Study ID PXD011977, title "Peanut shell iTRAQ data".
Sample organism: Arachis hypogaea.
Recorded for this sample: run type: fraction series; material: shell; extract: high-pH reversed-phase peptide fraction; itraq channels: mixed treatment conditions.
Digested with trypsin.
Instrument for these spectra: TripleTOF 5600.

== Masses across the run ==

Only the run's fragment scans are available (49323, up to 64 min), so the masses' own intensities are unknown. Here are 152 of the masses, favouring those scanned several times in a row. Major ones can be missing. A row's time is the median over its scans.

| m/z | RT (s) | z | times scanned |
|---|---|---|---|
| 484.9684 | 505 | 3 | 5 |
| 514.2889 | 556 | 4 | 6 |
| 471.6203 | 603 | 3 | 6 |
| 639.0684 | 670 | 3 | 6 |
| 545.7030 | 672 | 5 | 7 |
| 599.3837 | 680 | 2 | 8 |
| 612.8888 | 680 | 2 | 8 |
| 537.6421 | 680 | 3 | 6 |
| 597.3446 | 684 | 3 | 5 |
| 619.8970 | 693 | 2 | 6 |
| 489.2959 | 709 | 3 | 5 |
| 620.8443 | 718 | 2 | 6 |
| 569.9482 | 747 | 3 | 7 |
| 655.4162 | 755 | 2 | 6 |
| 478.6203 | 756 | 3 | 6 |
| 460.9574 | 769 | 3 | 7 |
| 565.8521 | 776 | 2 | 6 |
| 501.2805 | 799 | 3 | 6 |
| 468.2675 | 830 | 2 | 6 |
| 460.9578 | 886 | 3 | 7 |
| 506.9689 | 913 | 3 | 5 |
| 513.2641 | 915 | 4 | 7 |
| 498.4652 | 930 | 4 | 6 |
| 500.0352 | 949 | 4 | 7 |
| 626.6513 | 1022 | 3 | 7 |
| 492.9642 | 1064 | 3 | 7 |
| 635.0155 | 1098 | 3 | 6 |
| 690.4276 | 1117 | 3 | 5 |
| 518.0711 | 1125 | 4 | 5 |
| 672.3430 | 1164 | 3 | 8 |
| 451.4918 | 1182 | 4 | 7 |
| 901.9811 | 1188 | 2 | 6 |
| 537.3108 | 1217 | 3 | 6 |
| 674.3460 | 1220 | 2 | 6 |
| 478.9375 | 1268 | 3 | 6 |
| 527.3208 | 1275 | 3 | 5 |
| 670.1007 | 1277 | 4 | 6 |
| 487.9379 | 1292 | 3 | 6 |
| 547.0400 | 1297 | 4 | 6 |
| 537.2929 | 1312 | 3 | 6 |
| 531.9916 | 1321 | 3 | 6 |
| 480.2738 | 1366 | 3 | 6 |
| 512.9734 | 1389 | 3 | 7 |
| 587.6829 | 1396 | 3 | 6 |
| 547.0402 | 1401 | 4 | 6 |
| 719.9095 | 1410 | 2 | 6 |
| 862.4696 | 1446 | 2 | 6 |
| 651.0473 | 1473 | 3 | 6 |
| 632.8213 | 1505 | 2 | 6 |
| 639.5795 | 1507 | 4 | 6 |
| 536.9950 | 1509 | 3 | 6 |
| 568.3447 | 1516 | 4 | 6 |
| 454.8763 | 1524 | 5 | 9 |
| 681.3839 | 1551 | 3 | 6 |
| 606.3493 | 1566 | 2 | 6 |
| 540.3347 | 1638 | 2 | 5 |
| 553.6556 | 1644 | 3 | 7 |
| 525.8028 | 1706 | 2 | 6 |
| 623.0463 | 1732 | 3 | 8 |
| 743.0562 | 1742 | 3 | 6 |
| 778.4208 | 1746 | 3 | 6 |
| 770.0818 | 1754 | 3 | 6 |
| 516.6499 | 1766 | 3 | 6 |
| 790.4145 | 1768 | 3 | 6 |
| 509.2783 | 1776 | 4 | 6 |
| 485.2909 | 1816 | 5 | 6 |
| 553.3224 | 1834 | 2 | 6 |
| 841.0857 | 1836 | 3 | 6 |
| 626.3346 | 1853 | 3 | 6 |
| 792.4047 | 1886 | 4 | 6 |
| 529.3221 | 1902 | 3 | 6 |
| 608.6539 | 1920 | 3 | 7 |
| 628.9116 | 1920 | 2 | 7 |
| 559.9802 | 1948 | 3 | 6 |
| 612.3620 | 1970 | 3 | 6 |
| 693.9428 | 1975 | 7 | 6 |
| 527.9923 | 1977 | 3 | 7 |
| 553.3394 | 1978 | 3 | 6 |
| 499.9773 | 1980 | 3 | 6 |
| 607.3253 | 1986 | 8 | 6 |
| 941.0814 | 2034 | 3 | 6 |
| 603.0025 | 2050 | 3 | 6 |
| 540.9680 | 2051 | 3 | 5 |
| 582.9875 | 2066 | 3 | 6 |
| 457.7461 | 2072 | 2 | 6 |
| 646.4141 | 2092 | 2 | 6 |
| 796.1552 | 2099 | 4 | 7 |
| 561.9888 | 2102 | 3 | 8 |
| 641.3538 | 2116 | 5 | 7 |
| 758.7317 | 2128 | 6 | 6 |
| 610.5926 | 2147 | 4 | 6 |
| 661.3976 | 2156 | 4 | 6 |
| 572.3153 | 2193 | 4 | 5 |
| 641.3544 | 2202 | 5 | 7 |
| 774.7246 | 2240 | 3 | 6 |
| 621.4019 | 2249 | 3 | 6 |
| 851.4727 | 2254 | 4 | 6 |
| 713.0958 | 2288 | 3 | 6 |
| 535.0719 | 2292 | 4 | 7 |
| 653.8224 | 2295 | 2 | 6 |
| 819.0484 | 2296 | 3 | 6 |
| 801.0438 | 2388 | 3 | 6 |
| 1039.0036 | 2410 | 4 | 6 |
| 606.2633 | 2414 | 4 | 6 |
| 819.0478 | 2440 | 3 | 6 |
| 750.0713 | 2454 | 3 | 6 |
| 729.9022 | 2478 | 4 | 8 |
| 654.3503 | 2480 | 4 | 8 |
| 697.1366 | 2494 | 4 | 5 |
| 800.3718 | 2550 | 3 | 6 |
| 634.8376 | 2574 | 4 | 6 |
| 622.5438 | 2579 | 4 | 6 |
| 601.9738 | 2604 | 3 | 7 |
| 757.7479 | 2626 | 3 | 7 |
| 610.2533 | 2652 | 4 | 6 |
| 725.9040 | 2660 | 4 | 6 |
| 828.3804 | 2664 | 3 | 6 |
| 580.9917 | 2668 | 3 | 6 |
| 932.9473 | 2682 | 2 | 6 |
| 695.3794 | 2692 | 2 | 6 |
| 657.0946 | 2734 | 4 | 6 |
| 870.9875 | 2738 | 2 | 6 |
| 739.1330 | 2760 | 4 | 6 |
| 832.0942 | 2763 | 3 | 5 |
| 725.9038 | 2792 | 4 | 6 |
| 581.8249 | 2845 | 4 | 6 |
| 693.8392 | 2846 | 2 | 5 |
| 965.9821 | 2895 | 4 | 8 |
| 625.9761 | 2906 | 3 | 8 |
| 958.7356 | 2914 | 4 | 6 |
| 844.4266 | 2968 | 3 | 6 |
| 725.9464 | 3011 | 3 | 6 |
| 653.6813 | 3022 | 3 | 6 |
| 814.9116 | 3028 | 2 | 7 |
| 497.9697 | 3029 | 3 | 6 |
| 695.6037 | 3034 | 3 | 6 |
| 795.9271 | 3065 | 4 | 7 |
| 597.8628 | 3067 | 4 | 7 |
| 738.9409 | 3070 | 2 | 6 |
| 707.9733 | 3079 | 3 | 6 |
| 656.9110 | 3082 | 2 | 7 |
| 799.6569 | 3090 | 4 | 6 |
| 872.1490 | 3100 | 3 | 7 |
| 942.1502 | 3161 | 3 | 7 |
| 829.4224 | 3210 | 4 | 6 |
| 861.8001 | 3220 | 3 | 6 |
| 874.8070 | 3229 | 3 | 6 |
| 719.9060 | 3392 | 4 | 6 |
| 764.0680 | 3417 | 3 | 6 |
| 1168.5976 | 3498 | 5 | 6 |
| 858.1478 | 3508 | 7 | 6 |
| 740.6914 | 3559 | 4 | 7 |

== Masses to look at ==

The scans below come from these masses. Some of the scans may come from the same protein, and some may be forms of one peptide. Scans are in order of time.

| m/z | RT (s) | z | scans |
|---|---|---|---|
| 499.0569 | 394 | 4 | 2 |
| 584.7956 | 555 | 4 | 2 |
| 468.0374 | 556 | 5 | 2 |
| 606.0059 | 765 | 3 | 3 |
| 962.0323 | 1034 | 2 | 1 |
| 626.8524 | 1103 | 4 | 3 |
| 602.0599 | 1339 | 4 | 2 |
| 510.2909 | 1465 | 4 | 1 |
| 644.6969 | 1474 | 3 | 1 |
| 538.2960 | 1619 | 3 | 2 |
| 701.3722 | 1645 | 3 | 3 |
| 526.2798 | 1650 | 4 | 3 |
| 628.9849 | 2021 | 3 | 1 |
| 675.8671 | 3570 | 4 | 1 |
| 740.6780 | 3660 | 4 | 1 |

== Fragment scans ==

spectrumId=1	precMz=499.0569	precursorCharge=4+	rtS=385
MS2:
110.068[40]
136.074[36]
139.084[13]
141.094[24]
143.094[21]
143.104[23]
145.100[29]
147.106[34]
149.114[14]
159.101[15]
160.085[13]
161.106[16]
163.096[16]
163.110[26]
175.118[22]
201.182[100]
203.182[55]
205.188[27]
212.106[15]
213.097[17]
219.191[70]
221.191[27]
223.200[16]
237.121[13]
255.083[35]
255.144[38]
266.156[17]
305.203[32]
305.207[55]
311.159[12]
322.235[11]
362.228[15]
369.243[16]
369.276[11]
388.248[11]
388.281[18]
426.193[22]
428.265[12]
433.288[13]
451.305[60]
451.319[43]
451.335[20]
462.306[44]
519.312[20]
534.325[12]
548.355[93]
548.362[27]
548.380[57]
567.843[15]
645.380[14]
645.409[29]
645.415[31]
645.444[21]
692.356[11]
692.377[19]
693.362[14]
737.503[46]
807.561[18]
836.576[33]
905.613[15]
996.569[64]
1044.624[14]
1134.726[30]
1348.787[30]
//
Ion assignments:
451.319,y1
548.362,y2
645.415,y3
737.503,b1
836.576,b2
462.306,b3^2
567.843,b5^2
1348.787,b7
305.207,tag ion
Peptide candidates:
1) [iTRAQ8plex]-K[iTRAQ8plex]VSPNVDPPK[iTRAQ8plex] 99%
From: ATP synthase subunit delta', mitochondrial (DS421_19g648370, A0A6B9V7J1)

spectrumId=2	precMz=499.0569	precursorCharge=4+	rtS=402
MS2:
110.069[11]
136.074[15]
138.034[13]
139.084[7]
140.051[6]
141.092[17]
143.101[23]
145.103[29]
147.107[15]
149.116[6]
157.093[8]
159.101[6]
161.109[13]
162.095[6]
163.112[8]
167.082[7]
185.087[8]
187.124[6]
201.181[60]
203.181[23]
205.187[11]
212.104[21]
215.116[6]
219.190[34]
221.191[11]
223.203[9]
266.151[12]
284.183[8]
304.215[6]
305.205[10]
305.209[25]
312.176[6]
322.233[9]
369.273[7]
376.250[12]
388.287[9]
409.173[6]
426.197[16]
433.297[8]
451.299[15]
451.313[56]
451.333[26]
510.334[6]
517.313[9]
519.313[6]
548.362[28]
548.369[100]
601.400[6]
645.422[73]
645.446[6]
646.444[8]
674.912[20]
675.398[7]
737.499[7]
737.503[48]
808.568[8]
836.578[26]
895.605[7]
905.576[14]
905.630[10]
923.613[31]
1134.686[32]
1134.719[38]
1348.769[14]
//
Same precursor as scan 1 and at about the same time. The peaks in common include scan 1's b1, b2, y1, y2 and y3.
Ion assignments:
451.313,y1
548.369,y2
645.422,y3
737.503,b1
836.578,b2
923.613,b3
1134.719,b5
674.912,b7^2
895.605,a3
426.197,PNVD internal
305.209,tag ion
Peptide candidates:
1) [iTRAQ8plex]-K[iTRAQ8plex]VSPNVDPPK[iTRAQ8plex] 99%
From: ATP synthase subunit delta', mitochondrial (DS421_19g648370, A0A6B9V7J1)

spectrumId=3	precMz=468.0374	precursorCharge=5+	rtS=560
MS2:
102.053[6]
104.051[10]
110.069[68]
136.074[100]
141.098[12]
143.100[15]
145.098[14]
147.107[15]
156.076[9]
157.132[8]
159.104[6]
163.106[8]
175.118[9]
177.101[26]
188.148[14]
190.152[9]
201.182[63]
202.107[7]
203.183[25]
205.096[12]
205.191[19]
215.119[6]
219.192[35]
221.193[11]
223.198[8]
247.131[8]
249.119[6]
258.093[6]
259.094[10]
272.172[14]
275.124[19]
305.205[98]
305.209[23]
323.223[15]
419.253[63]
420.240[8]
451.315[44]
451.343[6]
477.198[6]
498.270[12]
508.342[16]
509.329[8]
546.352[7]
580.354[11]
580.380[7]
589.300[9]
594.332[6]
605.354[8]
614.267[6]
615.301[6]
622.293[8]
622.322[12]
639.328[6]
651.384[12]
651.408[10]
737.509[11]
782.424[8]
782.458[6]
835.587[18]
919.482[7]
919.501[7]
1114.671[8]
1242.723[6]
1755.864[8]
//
Ion assignments:
451.315,y1
580.354,y2
651.408,y3
782.424,y4
919.501,y5
419.253,b1
639.328,b3
622.322,b3-NH3
477.198,HHMA internal
102.053,imm E
104.051,imm M
110.069,imm H
136.074,imm Y
305.209,tag ion
Peptide candidates:
1) [iTRAQ8plex]-NYGFEEVHHHMAEK[iTRAQ8plex] 99%
From: NAD-dependent epimerase/dehydratase domain-containing protein (Ahy_B02g058827, A0A445AFH3)

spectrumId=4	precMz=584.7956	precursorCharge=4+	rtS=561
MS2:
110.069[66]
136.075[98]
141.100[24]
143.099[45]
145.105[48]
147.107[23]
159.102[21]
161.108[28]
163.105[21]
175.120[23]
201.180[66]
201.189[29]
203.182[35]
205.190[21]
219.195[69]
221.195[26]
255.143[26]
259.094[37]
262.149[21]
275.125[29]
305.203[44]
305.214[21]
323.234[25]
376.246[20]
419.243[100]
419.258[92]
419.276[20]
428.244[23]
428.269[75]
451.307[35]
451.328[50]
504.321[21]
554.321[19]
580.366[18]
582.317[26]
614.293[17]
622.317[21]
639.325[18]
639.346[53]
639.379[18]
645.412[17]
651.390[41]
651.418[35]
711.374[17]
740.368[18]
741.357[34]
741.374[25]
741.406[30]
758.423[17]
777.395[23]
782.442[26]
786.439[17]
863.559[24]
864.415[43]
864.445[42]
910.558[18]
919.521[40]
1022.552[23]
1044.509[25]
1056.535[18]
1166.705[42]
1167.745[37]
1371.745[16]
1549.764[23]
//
Same neutral mass as scan 3, at another charge and at about the same time. Recurring here: scan 3's b1, y2 and y4.
Ion assignments:
451.328,y1
580.366,y2
782.442,y4
711.374,y9^2
419.258,b1
582.317,b2
639.346,b3
1044.509,b6
622.317,b3-NH3
554.321,a2
136.075,imm Y
305.214,tag ion
Peptide candidates:
1) [iTRAQ8plex]-NYGFEEVHHHMAEK[iTRAQ8plex] 99%
From: NAD-dependent epimerase/dehydratase domain-containing protein (Ahy_B02g058827, A0A445AFH3)

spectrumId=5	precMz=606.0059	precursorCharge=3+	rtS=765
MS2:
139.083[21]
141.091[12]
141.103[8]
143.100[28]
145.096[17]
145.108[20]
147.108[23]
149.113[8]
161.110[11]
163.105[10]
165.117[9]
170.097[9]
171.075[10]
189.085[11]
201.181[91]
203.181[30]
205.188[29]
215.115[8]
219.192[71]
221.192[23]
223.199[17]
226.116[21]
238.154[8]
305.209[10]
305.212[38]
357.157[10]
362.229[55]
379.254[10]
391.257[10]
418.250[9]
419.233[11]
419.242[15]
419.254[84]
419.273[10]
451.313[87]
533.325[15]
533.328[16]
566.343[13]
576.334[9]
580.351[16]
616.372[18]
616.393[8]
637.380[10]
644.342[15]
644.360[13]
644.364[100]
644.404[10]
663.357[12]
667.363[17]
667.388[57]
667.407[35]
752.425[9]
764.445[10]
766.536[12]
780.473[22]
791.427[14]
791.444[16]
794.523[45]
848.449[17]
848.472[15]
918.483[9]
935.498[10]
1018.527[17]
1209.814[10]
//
Ion assignments:
451.313,y1
580.351,y2
667.388,y3
780.473,y4
362.229,b1
419.254,b2
644.364,b4
791.427,b5
848.449,b6
935.498,b7
1018.527,b8-H2O
391.257,a2
305.209,tag ion
Peptide candidates:
1) [iTRAQ8plex]-GGPQFGSTISEK[iTRAQ8plex] 99%
From: NAD-dependent epimerase/dehydratase domain-containing protein (Ahy_B02g058827, A0A445AFH3)

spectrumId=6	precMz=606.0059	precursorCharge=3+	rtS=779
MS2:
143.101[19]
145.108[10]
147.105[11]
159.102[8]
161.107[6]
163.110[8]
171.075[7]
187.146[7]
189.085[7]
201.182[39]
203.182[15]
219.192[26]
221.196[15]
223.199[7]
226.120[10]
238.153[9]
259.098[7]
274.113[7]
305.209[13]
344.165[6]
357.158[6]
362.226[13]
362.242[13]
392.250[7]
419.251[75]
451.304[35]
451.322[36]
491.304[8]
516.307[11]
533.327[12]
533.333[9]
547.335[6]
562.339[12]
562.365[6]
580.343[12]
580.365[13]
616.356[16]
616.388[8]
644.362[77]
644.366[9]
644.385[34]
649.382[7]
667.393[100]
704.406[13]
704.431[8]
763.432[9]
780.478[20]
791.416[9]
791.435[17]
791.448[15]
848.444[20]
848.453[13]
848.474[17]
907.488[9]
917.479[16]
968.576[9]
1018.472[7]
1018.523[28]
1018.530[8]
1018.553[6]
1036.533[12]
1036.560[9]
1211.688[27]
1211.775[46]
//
The same precursor as scan 5 and at about the same time. Shared peaks include scan 5's b2, b4, b5, b6, y1, y3 and y4.
Ion assignments:
451.322,y1
580.365,y2
667.393,y3
780.478,y4
968.576,y6
419.251,b2
516.307,b3
644.366,b4
791.435,b5
848.453,b6
1036.533,b8
562.339,y2-H2O
649.382,y3-H2O
917.479,b7-H2O
1018.523,b8-H2O
Peptide candidates:
1) [iTRAQ8plex]-GGPQFGSTISEK[iTRAQ8plex] 99%
From: NAD-dependent epimerase/dehydratase domain-containing protein (Ahy_B02g058827, A0A445AFH3)

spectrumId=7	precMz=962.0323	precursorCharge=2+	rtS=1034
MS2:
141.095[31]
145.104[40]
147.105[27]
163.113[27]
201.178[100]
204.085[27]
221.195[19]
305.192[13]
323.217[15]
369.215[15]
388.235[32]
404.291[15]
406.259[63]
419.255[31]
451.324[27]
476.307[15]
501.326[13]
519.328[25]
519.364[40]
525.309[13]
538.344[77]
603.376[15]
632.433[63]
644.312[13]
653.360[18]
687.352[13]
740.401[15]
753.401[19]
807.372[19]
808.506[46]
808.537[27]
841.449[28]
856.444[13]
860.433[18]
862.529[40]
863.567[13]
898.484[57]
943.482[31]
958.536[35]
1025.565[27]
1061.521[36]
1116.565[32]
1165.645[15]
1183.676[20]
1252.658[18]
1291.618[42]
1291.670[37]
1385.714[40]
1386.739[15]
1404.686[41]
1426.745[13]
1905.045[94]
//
Ion assignments:
451.324,y1
538.344,y2
740.401,y4
841.449,y5
898.484,y6
1061.521,y7
1291.618,y9
1404.686,y10
406.259,b1
632.433,b3
862.529,b5
1025.565,b6
1385.714,b10
501.326,b2-H2O
1165.645,b8-H2O
1252.658,b9-H2O
Peptide candidates:
1) [iTRAQ8plex]-TIITEYGTSDSK[iTRAQ8plex] 99%
From: Alpha-1,4 glucan phosphorylase (Ahy_A10g047551, A0A445B2U3)

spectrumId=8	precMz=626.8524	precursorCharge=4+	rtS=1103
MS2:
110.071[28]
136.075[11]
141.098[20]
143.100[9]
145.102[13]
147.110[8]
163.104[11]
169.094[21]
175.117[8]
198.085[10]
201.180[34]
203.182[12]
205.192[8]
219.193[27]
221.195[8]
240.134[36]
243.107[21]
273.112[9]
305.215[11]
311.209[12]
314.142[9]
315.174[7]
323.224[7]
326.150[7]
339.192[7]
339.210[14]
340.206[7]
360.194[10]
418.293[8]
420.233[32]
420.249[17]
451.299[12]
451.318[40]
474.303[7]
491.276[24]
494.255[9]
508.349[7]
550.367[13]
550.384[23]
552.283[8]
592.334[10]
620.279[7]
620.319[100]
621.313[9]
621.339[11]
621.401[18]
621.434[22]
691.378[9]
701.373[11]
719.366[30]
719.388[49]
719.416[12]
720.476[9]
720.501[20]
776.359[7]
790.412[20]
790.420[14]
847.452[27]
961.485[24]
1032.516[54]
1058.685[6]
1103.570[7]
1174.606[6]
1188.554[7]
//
Ion assignments:
451.318,y1
550.384,y2
621.434,y3
720.501,y4
1058.685,y8
420.233,b1
491.276,b2
620.319,b3
719.388,b4
790.420,b5
847.452,b6
961.485,b7
1032.516,b8
1103.570,b9
1174.606,b10
701.373,b4-H2O
592.334,a3
240.134,APA internal
243.107,AGN internal
305.215,tag ion
Peptide candidates:
1) [iTRAQ8plex]-DAEVAGNAAAGSGAPAAVVAVK[iTRAQ8plex] 99%
From: Uncharacterized protein (Ahy_A08g040166, A0A445BYD2)

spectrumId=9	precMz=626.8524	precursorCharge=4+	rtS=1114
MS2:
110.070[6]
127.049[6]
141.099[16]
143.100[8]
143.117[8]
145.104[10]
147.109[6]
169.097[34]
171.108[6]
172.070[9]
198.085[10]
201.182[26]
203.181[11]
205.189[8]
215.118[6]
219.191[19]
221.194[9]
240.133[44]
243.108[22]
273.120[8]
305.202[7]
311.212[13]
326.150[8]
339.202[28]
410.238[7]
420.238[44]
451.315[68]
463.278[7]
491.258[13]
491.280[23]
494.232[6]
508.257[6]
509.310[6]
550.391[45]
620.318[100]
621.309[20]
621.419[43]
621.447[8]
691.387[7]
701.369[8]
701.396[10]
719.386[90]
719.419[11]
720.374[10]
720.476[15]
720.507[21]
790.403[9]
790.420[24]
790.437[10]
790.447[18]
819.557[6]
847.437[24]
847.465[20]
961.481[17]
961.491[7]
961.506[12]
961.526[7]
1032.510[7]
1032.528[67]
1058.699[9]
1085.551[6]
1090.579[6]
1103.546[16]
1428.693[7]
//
Same precursor as scan 8 and at about the same time. Recurring here: that scan's b6, b7, b8, b9, y1, y2, y3 and y8.
Ion assignments:
451.315,y1
550.391,y2
621.419,y3
311.212,y3^2
819.557,y5
1058.699,y8
420.238,b1
491.280,b2
620.318,b3
719.386,b4
790.420,b5
847.437,b6
961.491,b7
1032.528,b8
1103.546,b9
701.369,b4-H2O
1085.551,b9-H2O
1428.693,b14-H2O
463.278,a2
691.387,a4
169.097,AP internal
172.070,GN internal
240.133,APA internal
243.108,AGN internal
273.120,AGSG internal
339.202,PAAV internal
509.310,PAAVVA internal
Peptide candidates:
1) [iTRAQ8plex]-DAEVAGNAAAGSGAPAAVVAVK[iTRAQ8plex] 99%
From: Uncharacterized protein (Ahy_A08g040166, A0A445BYD2)

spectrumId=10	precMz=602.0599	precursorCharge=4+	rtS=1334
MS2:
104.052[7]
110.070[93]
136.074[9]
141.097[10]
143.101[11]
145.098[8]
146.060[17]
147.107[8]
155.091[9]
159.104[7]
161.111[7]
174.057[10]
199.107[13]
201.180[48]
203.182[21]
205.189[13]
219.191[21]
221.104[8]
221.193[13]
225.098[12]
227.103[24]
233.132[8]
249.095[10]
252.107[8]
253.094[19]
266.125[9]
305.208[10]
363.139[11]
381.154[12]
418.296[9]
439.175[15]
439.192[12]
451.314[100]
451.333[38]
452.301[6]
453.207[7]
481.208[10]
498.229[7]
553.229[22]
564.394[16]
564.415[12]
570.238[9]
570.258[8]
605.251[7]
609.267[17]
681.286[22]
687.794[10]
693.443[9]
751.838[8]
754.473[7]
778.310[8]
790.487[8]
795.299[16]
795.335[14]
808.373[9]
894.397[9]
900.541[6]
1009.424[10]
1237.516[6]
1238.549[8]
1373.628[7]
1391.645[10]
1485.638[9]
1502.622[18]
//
Ion assignments:
451.314,y1
564.394,y2
693.443,y3
790.487,y4
452.301,y5^2
174.057,b1
439.175,b3
553.229,b4
681.286,b5
795.335,b6
894.397,b7
1009.424,b8
1237.516,b10
687.794,b11^2
1502.622,b12
751.838,b12^2
808.373,b13^2
439.192,b7-NH3^2
1485.638,b12-NH3
199.107,PE-CO internal
225.098,DH-CO internal
227.103,PE internal
252.107,HN internal
253.094,DH internal
266.125,QH internal
381.154,DHQ internal
104.052,imm M
110.070,imm H
Peptide candidates:
1) [Acetyl]-MQHNQNVDIDHQLPEIK[iTRAQ8plex] 99%
From: Uncharacterized protein (Ahy_A08g040166, A0A445BYD2)

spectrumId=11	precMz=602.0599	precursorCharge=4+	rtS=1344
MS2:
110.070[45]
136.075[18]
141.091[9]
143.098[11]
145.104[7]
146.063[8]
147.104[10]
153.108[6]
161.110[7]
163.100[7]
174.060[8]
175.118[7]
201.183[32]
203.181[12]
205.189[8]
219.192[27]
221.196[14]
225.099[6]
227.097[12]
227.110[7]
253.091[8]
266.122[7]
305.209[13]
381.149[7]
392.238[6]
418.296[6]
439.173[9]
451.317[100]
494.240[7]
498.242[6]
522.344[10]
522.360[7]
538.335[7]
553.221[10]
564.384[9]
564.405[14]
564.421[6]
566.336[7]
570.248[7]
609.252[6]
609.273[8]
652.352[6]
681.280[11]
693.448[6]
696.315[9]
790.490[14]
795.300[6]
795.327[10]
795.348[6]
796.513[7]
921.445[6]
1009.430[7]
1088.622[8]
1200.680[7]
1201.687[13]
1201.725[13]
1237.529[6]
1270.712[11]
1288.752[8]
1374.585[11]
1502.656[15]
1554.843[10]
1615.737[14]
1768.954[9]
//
Same precursor as scan 10 and at about the same time. The peaks in common include that scan's b5, b6, b8, b10, y1, y2, y3 and y4.
Ion assignments:
451.317,y1
564.405,y2
693.448,y3
790.490,y4
174.060,b1
439.173,b3
553.221,b4
681.280,b5
795.327,b6
1009.430,b8
1237.529,b10
1374.585,b11
1502.656,b12
1615.737,b13
146.063,a1
494.240,IDHQ internal
110.070,imm H
Peptide candidates:
1) [Acetyl]-MQHNQNVDIDHQLPEIK[iTRAQ8plex] 99%
From: Uncharacterized protein (Ahy_A08g040166, A0A445BYD2)

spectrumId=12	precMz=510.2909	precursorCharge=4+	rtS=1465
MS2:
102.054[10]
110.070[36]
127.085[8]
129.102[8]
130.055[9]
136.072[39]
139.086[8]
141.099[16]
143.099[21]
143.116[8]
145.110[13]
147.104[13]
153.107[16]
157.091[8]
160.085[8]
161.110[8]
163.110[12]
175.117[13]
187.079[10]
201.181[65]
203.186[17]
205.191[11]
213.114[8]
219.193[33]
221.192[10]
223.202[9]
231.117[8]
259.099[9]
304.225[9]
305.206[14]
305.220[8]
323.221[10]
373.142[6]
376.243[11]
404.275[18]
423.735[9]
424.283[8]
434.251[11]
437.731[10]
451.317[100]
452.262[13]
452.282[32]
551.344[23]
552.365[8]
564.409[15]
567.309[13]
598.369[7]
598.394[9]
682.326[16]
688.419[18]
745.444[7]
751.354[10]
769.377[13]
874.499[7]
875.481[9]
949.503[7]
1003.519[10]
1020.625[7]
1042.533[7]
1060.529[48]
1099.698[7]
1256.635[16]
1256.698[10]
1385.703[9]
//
Ion assignments:
451.317,y1
564.409,y2
452.282,b1
551.344,b2
688.419,b3
745.444,b4
1003.519,b6
1060.529,b7
1042.533,b7-H2O
1256.635,b9-H2O
1385.703,b10-H2O
424.283,a1
102.054,imm E
110.070,imm H
Peptide candidates:
1) [iTRAQ8plex]-FVHGEEGLTEALK[iTRAQ8plex] 99%
From: tyrosine--tRNA ligase (Ahy_A06g030638, A0A445CWT1)

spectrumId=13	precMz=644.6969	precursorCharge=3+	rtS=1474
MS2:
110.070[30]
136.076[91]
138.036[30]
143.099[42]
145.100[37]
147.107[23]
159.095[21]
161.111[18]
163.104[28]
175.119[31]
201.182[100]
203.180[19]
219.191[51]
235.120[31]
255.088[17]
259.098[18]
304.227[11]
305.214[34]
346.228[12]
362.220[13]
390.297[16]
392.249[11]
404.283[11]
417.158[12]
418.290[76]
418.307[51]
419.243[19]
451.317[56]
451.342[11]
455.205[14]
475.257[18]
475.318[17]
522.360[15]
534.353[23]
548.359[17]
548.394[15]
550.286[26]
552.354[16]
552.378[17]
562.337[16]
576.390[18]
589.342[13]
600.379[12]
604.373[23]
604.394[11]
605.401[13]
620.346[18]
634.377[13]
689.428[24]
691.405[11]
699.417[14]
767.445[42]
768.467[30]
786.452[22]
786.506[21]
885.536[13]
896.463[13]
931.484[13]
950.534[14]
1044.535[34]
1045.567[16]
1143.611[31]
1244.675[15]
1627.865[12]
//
Ion assignments:
175.119,y1
589.342,y5
1045.567,y9
392.249,b1
634.377,b3
1244.675,b8
305.214,tag ion
Peptide candidates:
1) [iTRAQ8plex]-SLERPELDVATLER 40%
2) something else 60%
From: tyrosine--tRNA ligase (Ahy_A06g030638, A0A445CWT1), if the peptide is right

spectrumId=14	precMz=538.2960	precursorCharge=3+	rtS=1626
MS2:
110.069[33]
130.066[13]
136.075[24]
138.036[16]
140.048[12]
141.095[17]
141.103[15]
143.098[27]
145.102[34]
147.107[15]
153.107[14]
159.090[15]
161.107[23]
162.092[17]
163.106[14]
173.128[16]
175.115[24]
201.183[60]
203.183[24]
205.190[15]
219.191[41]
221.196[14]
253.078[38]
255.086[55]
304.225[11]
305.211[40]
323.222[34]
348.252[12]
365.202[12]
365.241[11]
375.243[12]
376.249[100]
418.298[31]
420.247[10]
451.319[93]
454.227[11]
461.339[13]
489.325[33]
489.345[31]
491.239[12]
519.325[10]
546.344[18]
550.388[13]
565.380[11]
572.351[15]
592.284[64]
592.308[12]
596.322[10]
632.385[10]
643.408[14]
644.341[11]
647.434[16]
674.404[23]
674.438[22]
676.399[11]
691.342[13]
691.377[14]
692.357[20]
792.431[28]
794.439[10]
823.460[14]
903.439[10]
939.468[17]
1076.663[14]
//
Ion assignments:
175.115,y1
491.239,y4
592.284,y5
691.342,y6
939.468,y8
376.249,b1
489.325,b2
546.344,b3
674.404,b4
348.252,a1
461.339,a2
305.211,tag ion
Peptide candidates:
1) [iTRAQ8plex]-AIGQFTVTANMR 99%
From: ATP phosphoribosyltransferase (Ahy_B04g069254, A0A444ZC22)

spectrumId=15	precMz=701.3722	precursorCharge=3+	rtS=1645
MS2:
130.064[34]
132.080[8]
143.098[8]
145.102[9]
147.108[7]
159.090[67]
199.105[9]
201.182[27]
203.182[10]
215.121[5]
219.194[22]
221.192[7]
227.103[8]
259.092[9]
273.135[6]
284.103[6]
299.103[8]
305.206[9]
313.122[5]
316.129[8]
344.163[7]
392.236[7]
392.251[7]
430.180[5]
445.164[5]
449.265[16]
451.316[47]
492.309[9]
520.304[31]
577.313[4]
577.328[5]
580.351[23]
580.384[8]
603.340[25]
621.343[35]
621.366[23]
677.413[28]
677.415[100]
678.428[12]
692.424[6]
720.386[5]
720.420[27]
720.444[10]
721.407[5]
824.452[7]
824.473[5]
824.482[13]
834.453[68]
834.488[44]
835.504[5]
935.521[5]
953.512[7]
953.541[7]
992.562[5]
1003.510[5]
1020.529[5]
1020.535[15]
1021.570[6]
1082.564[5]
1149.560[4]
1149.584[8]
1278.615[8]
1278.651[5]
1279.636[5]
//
Ion assignments:
451.316,y1
580.351,y2
677.413,y3
824.482,y4
953.512,y5
1082.564,y6
392.251,b1
449.265,b2
520.304,b3
621.343,b4
720.420,b5
834.453,b6
1020.535,b7
1149.584,b8
1278.615,b9
935.521,y5-H2O
603.340,b4-H2O
1003.510,b7-NH3
492.309,a3
692.424,a5
227.103,PE internal
259.092,EE internal
316.129,WE internal
159.090,imm W
Peptide candidates:
1) [iTRAQ8plex]-SGATVNWEEFPEK[iTRAQ8plex] 99%
From: Alpha-1,4 glucan phosphorylase (Ahy_A10g047551, A0A445B2U3)

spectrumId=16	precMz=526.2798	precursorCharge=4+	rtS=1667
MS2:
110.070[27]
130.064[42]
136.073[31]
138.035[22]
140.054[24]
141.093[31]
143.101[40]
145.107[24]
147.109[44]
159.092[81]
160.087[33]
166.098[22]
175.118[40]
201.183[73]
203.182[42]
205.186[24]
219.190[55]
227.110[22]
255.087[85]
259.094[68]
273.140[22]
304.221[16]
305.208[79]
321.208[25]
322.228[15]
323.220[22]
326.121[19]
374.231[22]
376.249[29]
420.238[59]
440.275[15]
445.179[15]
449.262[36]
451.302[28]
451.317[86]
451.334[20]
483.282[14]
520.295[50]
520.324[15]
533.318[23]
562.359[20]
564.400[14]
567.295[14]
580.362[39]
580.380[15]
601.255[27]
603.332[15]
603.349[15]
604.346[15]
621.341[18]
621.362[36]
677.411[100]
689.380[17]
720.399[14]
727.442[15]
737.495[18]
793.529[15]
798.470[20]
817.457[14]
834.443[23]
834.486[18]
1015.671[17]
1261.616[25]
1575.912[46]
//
Same neutral mass as scan 15, in a different charge state and at about the same time. Recurring here: scan 15's b2, b3, b4, b6, y1, y2 and y3.
Ion assignments:
451.317,y1
580.362,y2
677.411,y3
449.262,b2
520.295,b3
621.341,b4
834.443,b6
562.359,y2-H2O
603.332,b4-H2O
1261.616,b9-NH3
159.092,imm W
305.208,tag ion
Peptide candidates:
1) [iTRAQ8plex]-SGATVNWEEFPEK[iTRAQ8plex] 99%
From: Alpha-1,4 glucan phosphorylase (Ahy_A10g047551, A0A445B2U3)

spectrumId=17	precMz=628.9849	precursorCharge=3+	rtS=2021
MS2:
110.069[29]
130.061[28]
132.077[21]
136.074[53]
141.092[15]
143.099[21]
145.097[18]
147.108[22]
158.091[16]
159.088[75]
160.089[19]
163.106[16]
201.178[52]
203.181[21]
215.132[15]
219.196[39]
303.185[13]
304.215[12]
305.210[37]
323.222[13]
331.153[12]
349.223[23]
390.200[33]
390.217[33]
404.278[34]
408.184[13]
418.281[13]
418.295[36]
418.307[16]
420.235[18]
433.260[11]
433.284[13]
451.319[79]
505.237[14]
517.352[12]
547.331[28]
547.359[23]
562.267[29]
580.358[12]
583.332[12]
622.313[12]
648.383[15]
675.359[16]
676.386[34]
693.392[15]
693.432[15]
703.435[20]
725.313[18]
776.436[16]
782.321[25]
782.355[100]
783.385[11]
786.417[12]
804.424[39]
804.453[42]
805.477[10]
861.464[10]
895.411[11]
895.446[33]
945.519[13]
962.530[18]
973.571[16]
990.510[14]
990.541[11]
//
Ion assignments:
390.217,y3
505.237,y4
562.267,y5
725.313,y6
782.355,y7
895.411,y8
418.295,b1
547.331,b2
676.386,b3
804.453,b4
990.510,b5
158.091,y1-NH3
786.417,b4-H2O
648.383,a3
962.530,a5
136.074,imm Y
Peptide candidates:
1) [iTRAQ8plex]-LEEQWLGYGDSQR 99%
From: Uncharacterized protein (Ahy_A04g018106, A0A445DCW0)

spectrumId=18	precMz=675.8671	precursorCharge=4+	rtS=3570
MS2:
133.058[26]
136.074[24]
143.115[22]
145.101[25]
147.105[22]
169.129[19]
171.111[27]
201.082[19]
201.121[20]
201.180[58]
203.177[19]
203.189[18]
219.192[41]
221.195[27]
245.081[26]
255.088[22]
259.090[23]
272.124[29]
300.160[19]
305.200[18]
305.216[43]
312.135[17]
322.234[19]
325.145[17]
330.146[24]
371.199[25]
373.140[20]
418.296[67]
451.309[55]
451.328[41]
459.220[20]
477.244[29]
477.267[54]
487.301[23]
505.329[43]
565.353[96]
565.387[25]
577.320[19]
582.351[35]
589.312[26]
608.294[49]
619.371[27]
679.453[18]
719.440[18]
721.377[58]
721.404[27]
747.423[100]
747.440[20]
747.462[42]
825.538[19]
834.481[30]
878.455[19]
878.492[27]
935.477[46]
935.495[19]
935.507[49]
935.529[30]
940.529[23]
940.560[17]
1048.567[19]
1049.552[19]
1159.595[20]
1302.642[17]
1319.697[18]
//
Ion assignments:
451.309,y1
565.353,y2
940.529,y5
577.320,y8^2
418.296,b1
505.329,b2
619.371,b3
747.423,b4
878.455,b5
935.495,b6
1048.567,b7
1319.697,b10
1159.595,b8-H2O
1302.642,b10-NH3
272.124,EAA internal
Peptide candidates:
1) [iTRAQ8plex]-LSNQMGLEAAVEAAADFLNK[iTRAQ8plex] 99%
From: pyruvate decarboxylase (Ahy_A02g006660, A0A445EAD5)

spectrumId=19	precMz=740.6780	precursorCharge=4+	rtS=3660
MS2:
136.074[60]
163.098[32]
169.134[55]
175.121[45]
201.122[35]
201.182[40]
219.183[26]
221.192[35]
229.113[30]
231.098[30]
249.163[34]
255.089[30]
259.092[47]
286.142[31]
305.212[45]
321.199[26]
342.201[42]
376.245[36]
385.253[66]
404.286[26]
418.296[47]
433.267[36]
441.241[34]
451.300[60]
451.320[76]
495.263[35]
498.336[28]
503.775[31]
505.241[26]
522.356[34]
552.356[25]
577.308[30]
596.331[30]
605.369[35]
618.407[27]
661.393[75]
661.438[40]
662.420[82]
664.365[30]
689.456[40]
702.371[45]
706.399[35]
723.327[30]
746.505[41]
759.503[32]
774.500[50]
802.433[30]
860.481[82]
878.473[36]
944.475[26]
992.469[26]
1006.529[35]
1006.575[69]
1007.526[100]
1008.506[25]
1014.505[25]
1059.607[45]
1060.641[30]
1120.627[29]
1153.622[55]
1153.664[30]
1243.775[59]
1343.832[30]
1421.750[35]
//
Ion assignments:
175.121,y1
385.253,y3
498.336,y4
661.393,y5
774.500,y6
1059.607,y9
433.267,b1
706.399,b4
878.473,b6
1007.526,b7
1120.627,b8
1421.750,b11
860.481,b6-H2O
342.201,DLI internal
136.074,imm Y
305.212,tag ion
Peptide candidates:
1) [iTRAQ8plex]-QTATATEIATEPVVALGDLIYIPLR 99%
From: PWWP domain-containing protein (Ahy_A08g038535, A0A445BTQ9)

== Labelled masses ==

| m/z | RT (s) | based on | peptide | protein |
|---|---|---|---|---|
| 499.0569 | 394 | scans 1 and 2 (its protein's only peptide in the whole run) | [iTRAQ8plex]-K[iTRAQ8plex]VSPNVDPPK[iTRAQ8plex] | ATP synthase subunit delta', mitochondrial (A0A6B9V7J1) (rests on one peptide) |
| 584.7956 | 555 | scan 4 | [iTRAQ8plex]-NYGFEEVHHHMAEK[iTRAQ8plex] | NAD-dependent epimerase/dehydratase domain-containing protein (A0A445AFH3) |
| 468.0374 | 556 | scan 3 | [iTRAQ8plex]-NYGFEEVHHHMAEK[iTRAQ8plex] | NAD-dependent epimerase/dehydratase domain-containing protein (A0A445AFH3) |
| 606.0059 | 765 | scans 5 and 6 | [iTRAQ8plex]-GGPQFGSTISEK[iTRAQ8plex] | NAD-dependent epimerase/dehydratase domain-containing protein (A0A445AFH3) |
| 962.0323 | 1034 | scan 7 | [iTRAQ8plex]-TIITEYGTSDSK[iTRAQ8plex] | Alpha-1,4 glucan phosphorylase (A0A445B2U3) |
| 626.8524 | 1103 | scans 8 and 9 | [iTRAQ8plex]-DAEVAGNAAAGSGAPAAVVAVK[iTRAQ8plex] | Uncharacterized protein (A0A445BYD2) |
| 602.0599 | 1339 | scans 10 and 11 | [Acetyl]-MQHNQNVDIDHQLPEIK[iTRAQ8plex] | Uncharacterized protein (A0A445BYD2) |
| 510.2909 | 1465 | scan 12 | [iTRAQ8plex]-FVHGEEGLTEALK[iTRAQ8plex] | tyrosine--tRNA ligase (A0A445CWT1) |
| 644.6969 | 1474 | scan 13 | [iTRAQ8plex]-SLERPELDVATLER (only a guess) | tyrosine--tRNA ligase (A0A445CWT1), if the peptide is right |
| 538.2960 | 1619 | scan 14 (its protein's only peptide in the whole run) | [iTRAQ8plex]-AIGQFTVTANMR | ATP phosphoribosyltransferase (A0A444ZC22) (rests on one peptide) |
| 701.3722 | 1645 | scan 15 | [iTRAQ8plex]-SGATVNWEEFPEK[iTRAQ8plex] | Alpha-1,4 glucan phosphorylase (A0A445B2U3) |
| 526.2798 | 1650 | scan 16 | [iTRAQ8plex]-SGATVNWEEFPEK[iTRAQ8plex] | Alpha-1,4 glucan phosphorylase (A0A445B2U3) |
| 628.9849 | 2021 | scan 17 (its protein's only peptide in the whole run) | [iTRAQ8plex]-LEEQWLGYGDSQR | Uncharacterized protein (A0A445DCW0) (rests on one peptide) |
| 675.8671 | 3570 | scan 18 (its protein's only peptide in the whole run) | [iTRAQ8plex]-LSNQMGLEAAVEAAADFLNK[iTRAQ8plex] | pyruvate decarboxylase (A0A445EAD5) (rests on one peptide) |
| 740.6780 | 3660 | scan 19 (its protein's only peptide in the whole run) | [iTRAQ8plex]-QTATATEIATEPVVALGDLIYIPLR | PWWP domain-containing protein (A0A445BTQ9) (rests on one peptide) |

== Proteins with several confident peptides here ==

- Scans 3, 4, 5 and 6: 2 peptides of NAD-dependent epimerase/dehydratase domain-containing protein (Ahy_B02g058827, A0A445AFH3). These scans cover residues 148-161 and 379-390 of its 397 residues.
- Scans 7, 15 and 16: 2 peptides of Alpha-1,4 glucan phosphorylase (Ahy_A10g047551, A0A445B2U3). These scans cover residues 396-408 and 489-500 of its 981 residues.
- Scans 8, 9, 10 and 11: 2 peptides of Uncharacterized protein (Ahy_A08g040166, A0A445BYD2). These scans cover residues 1-17 and 41-62 of its 116 residues.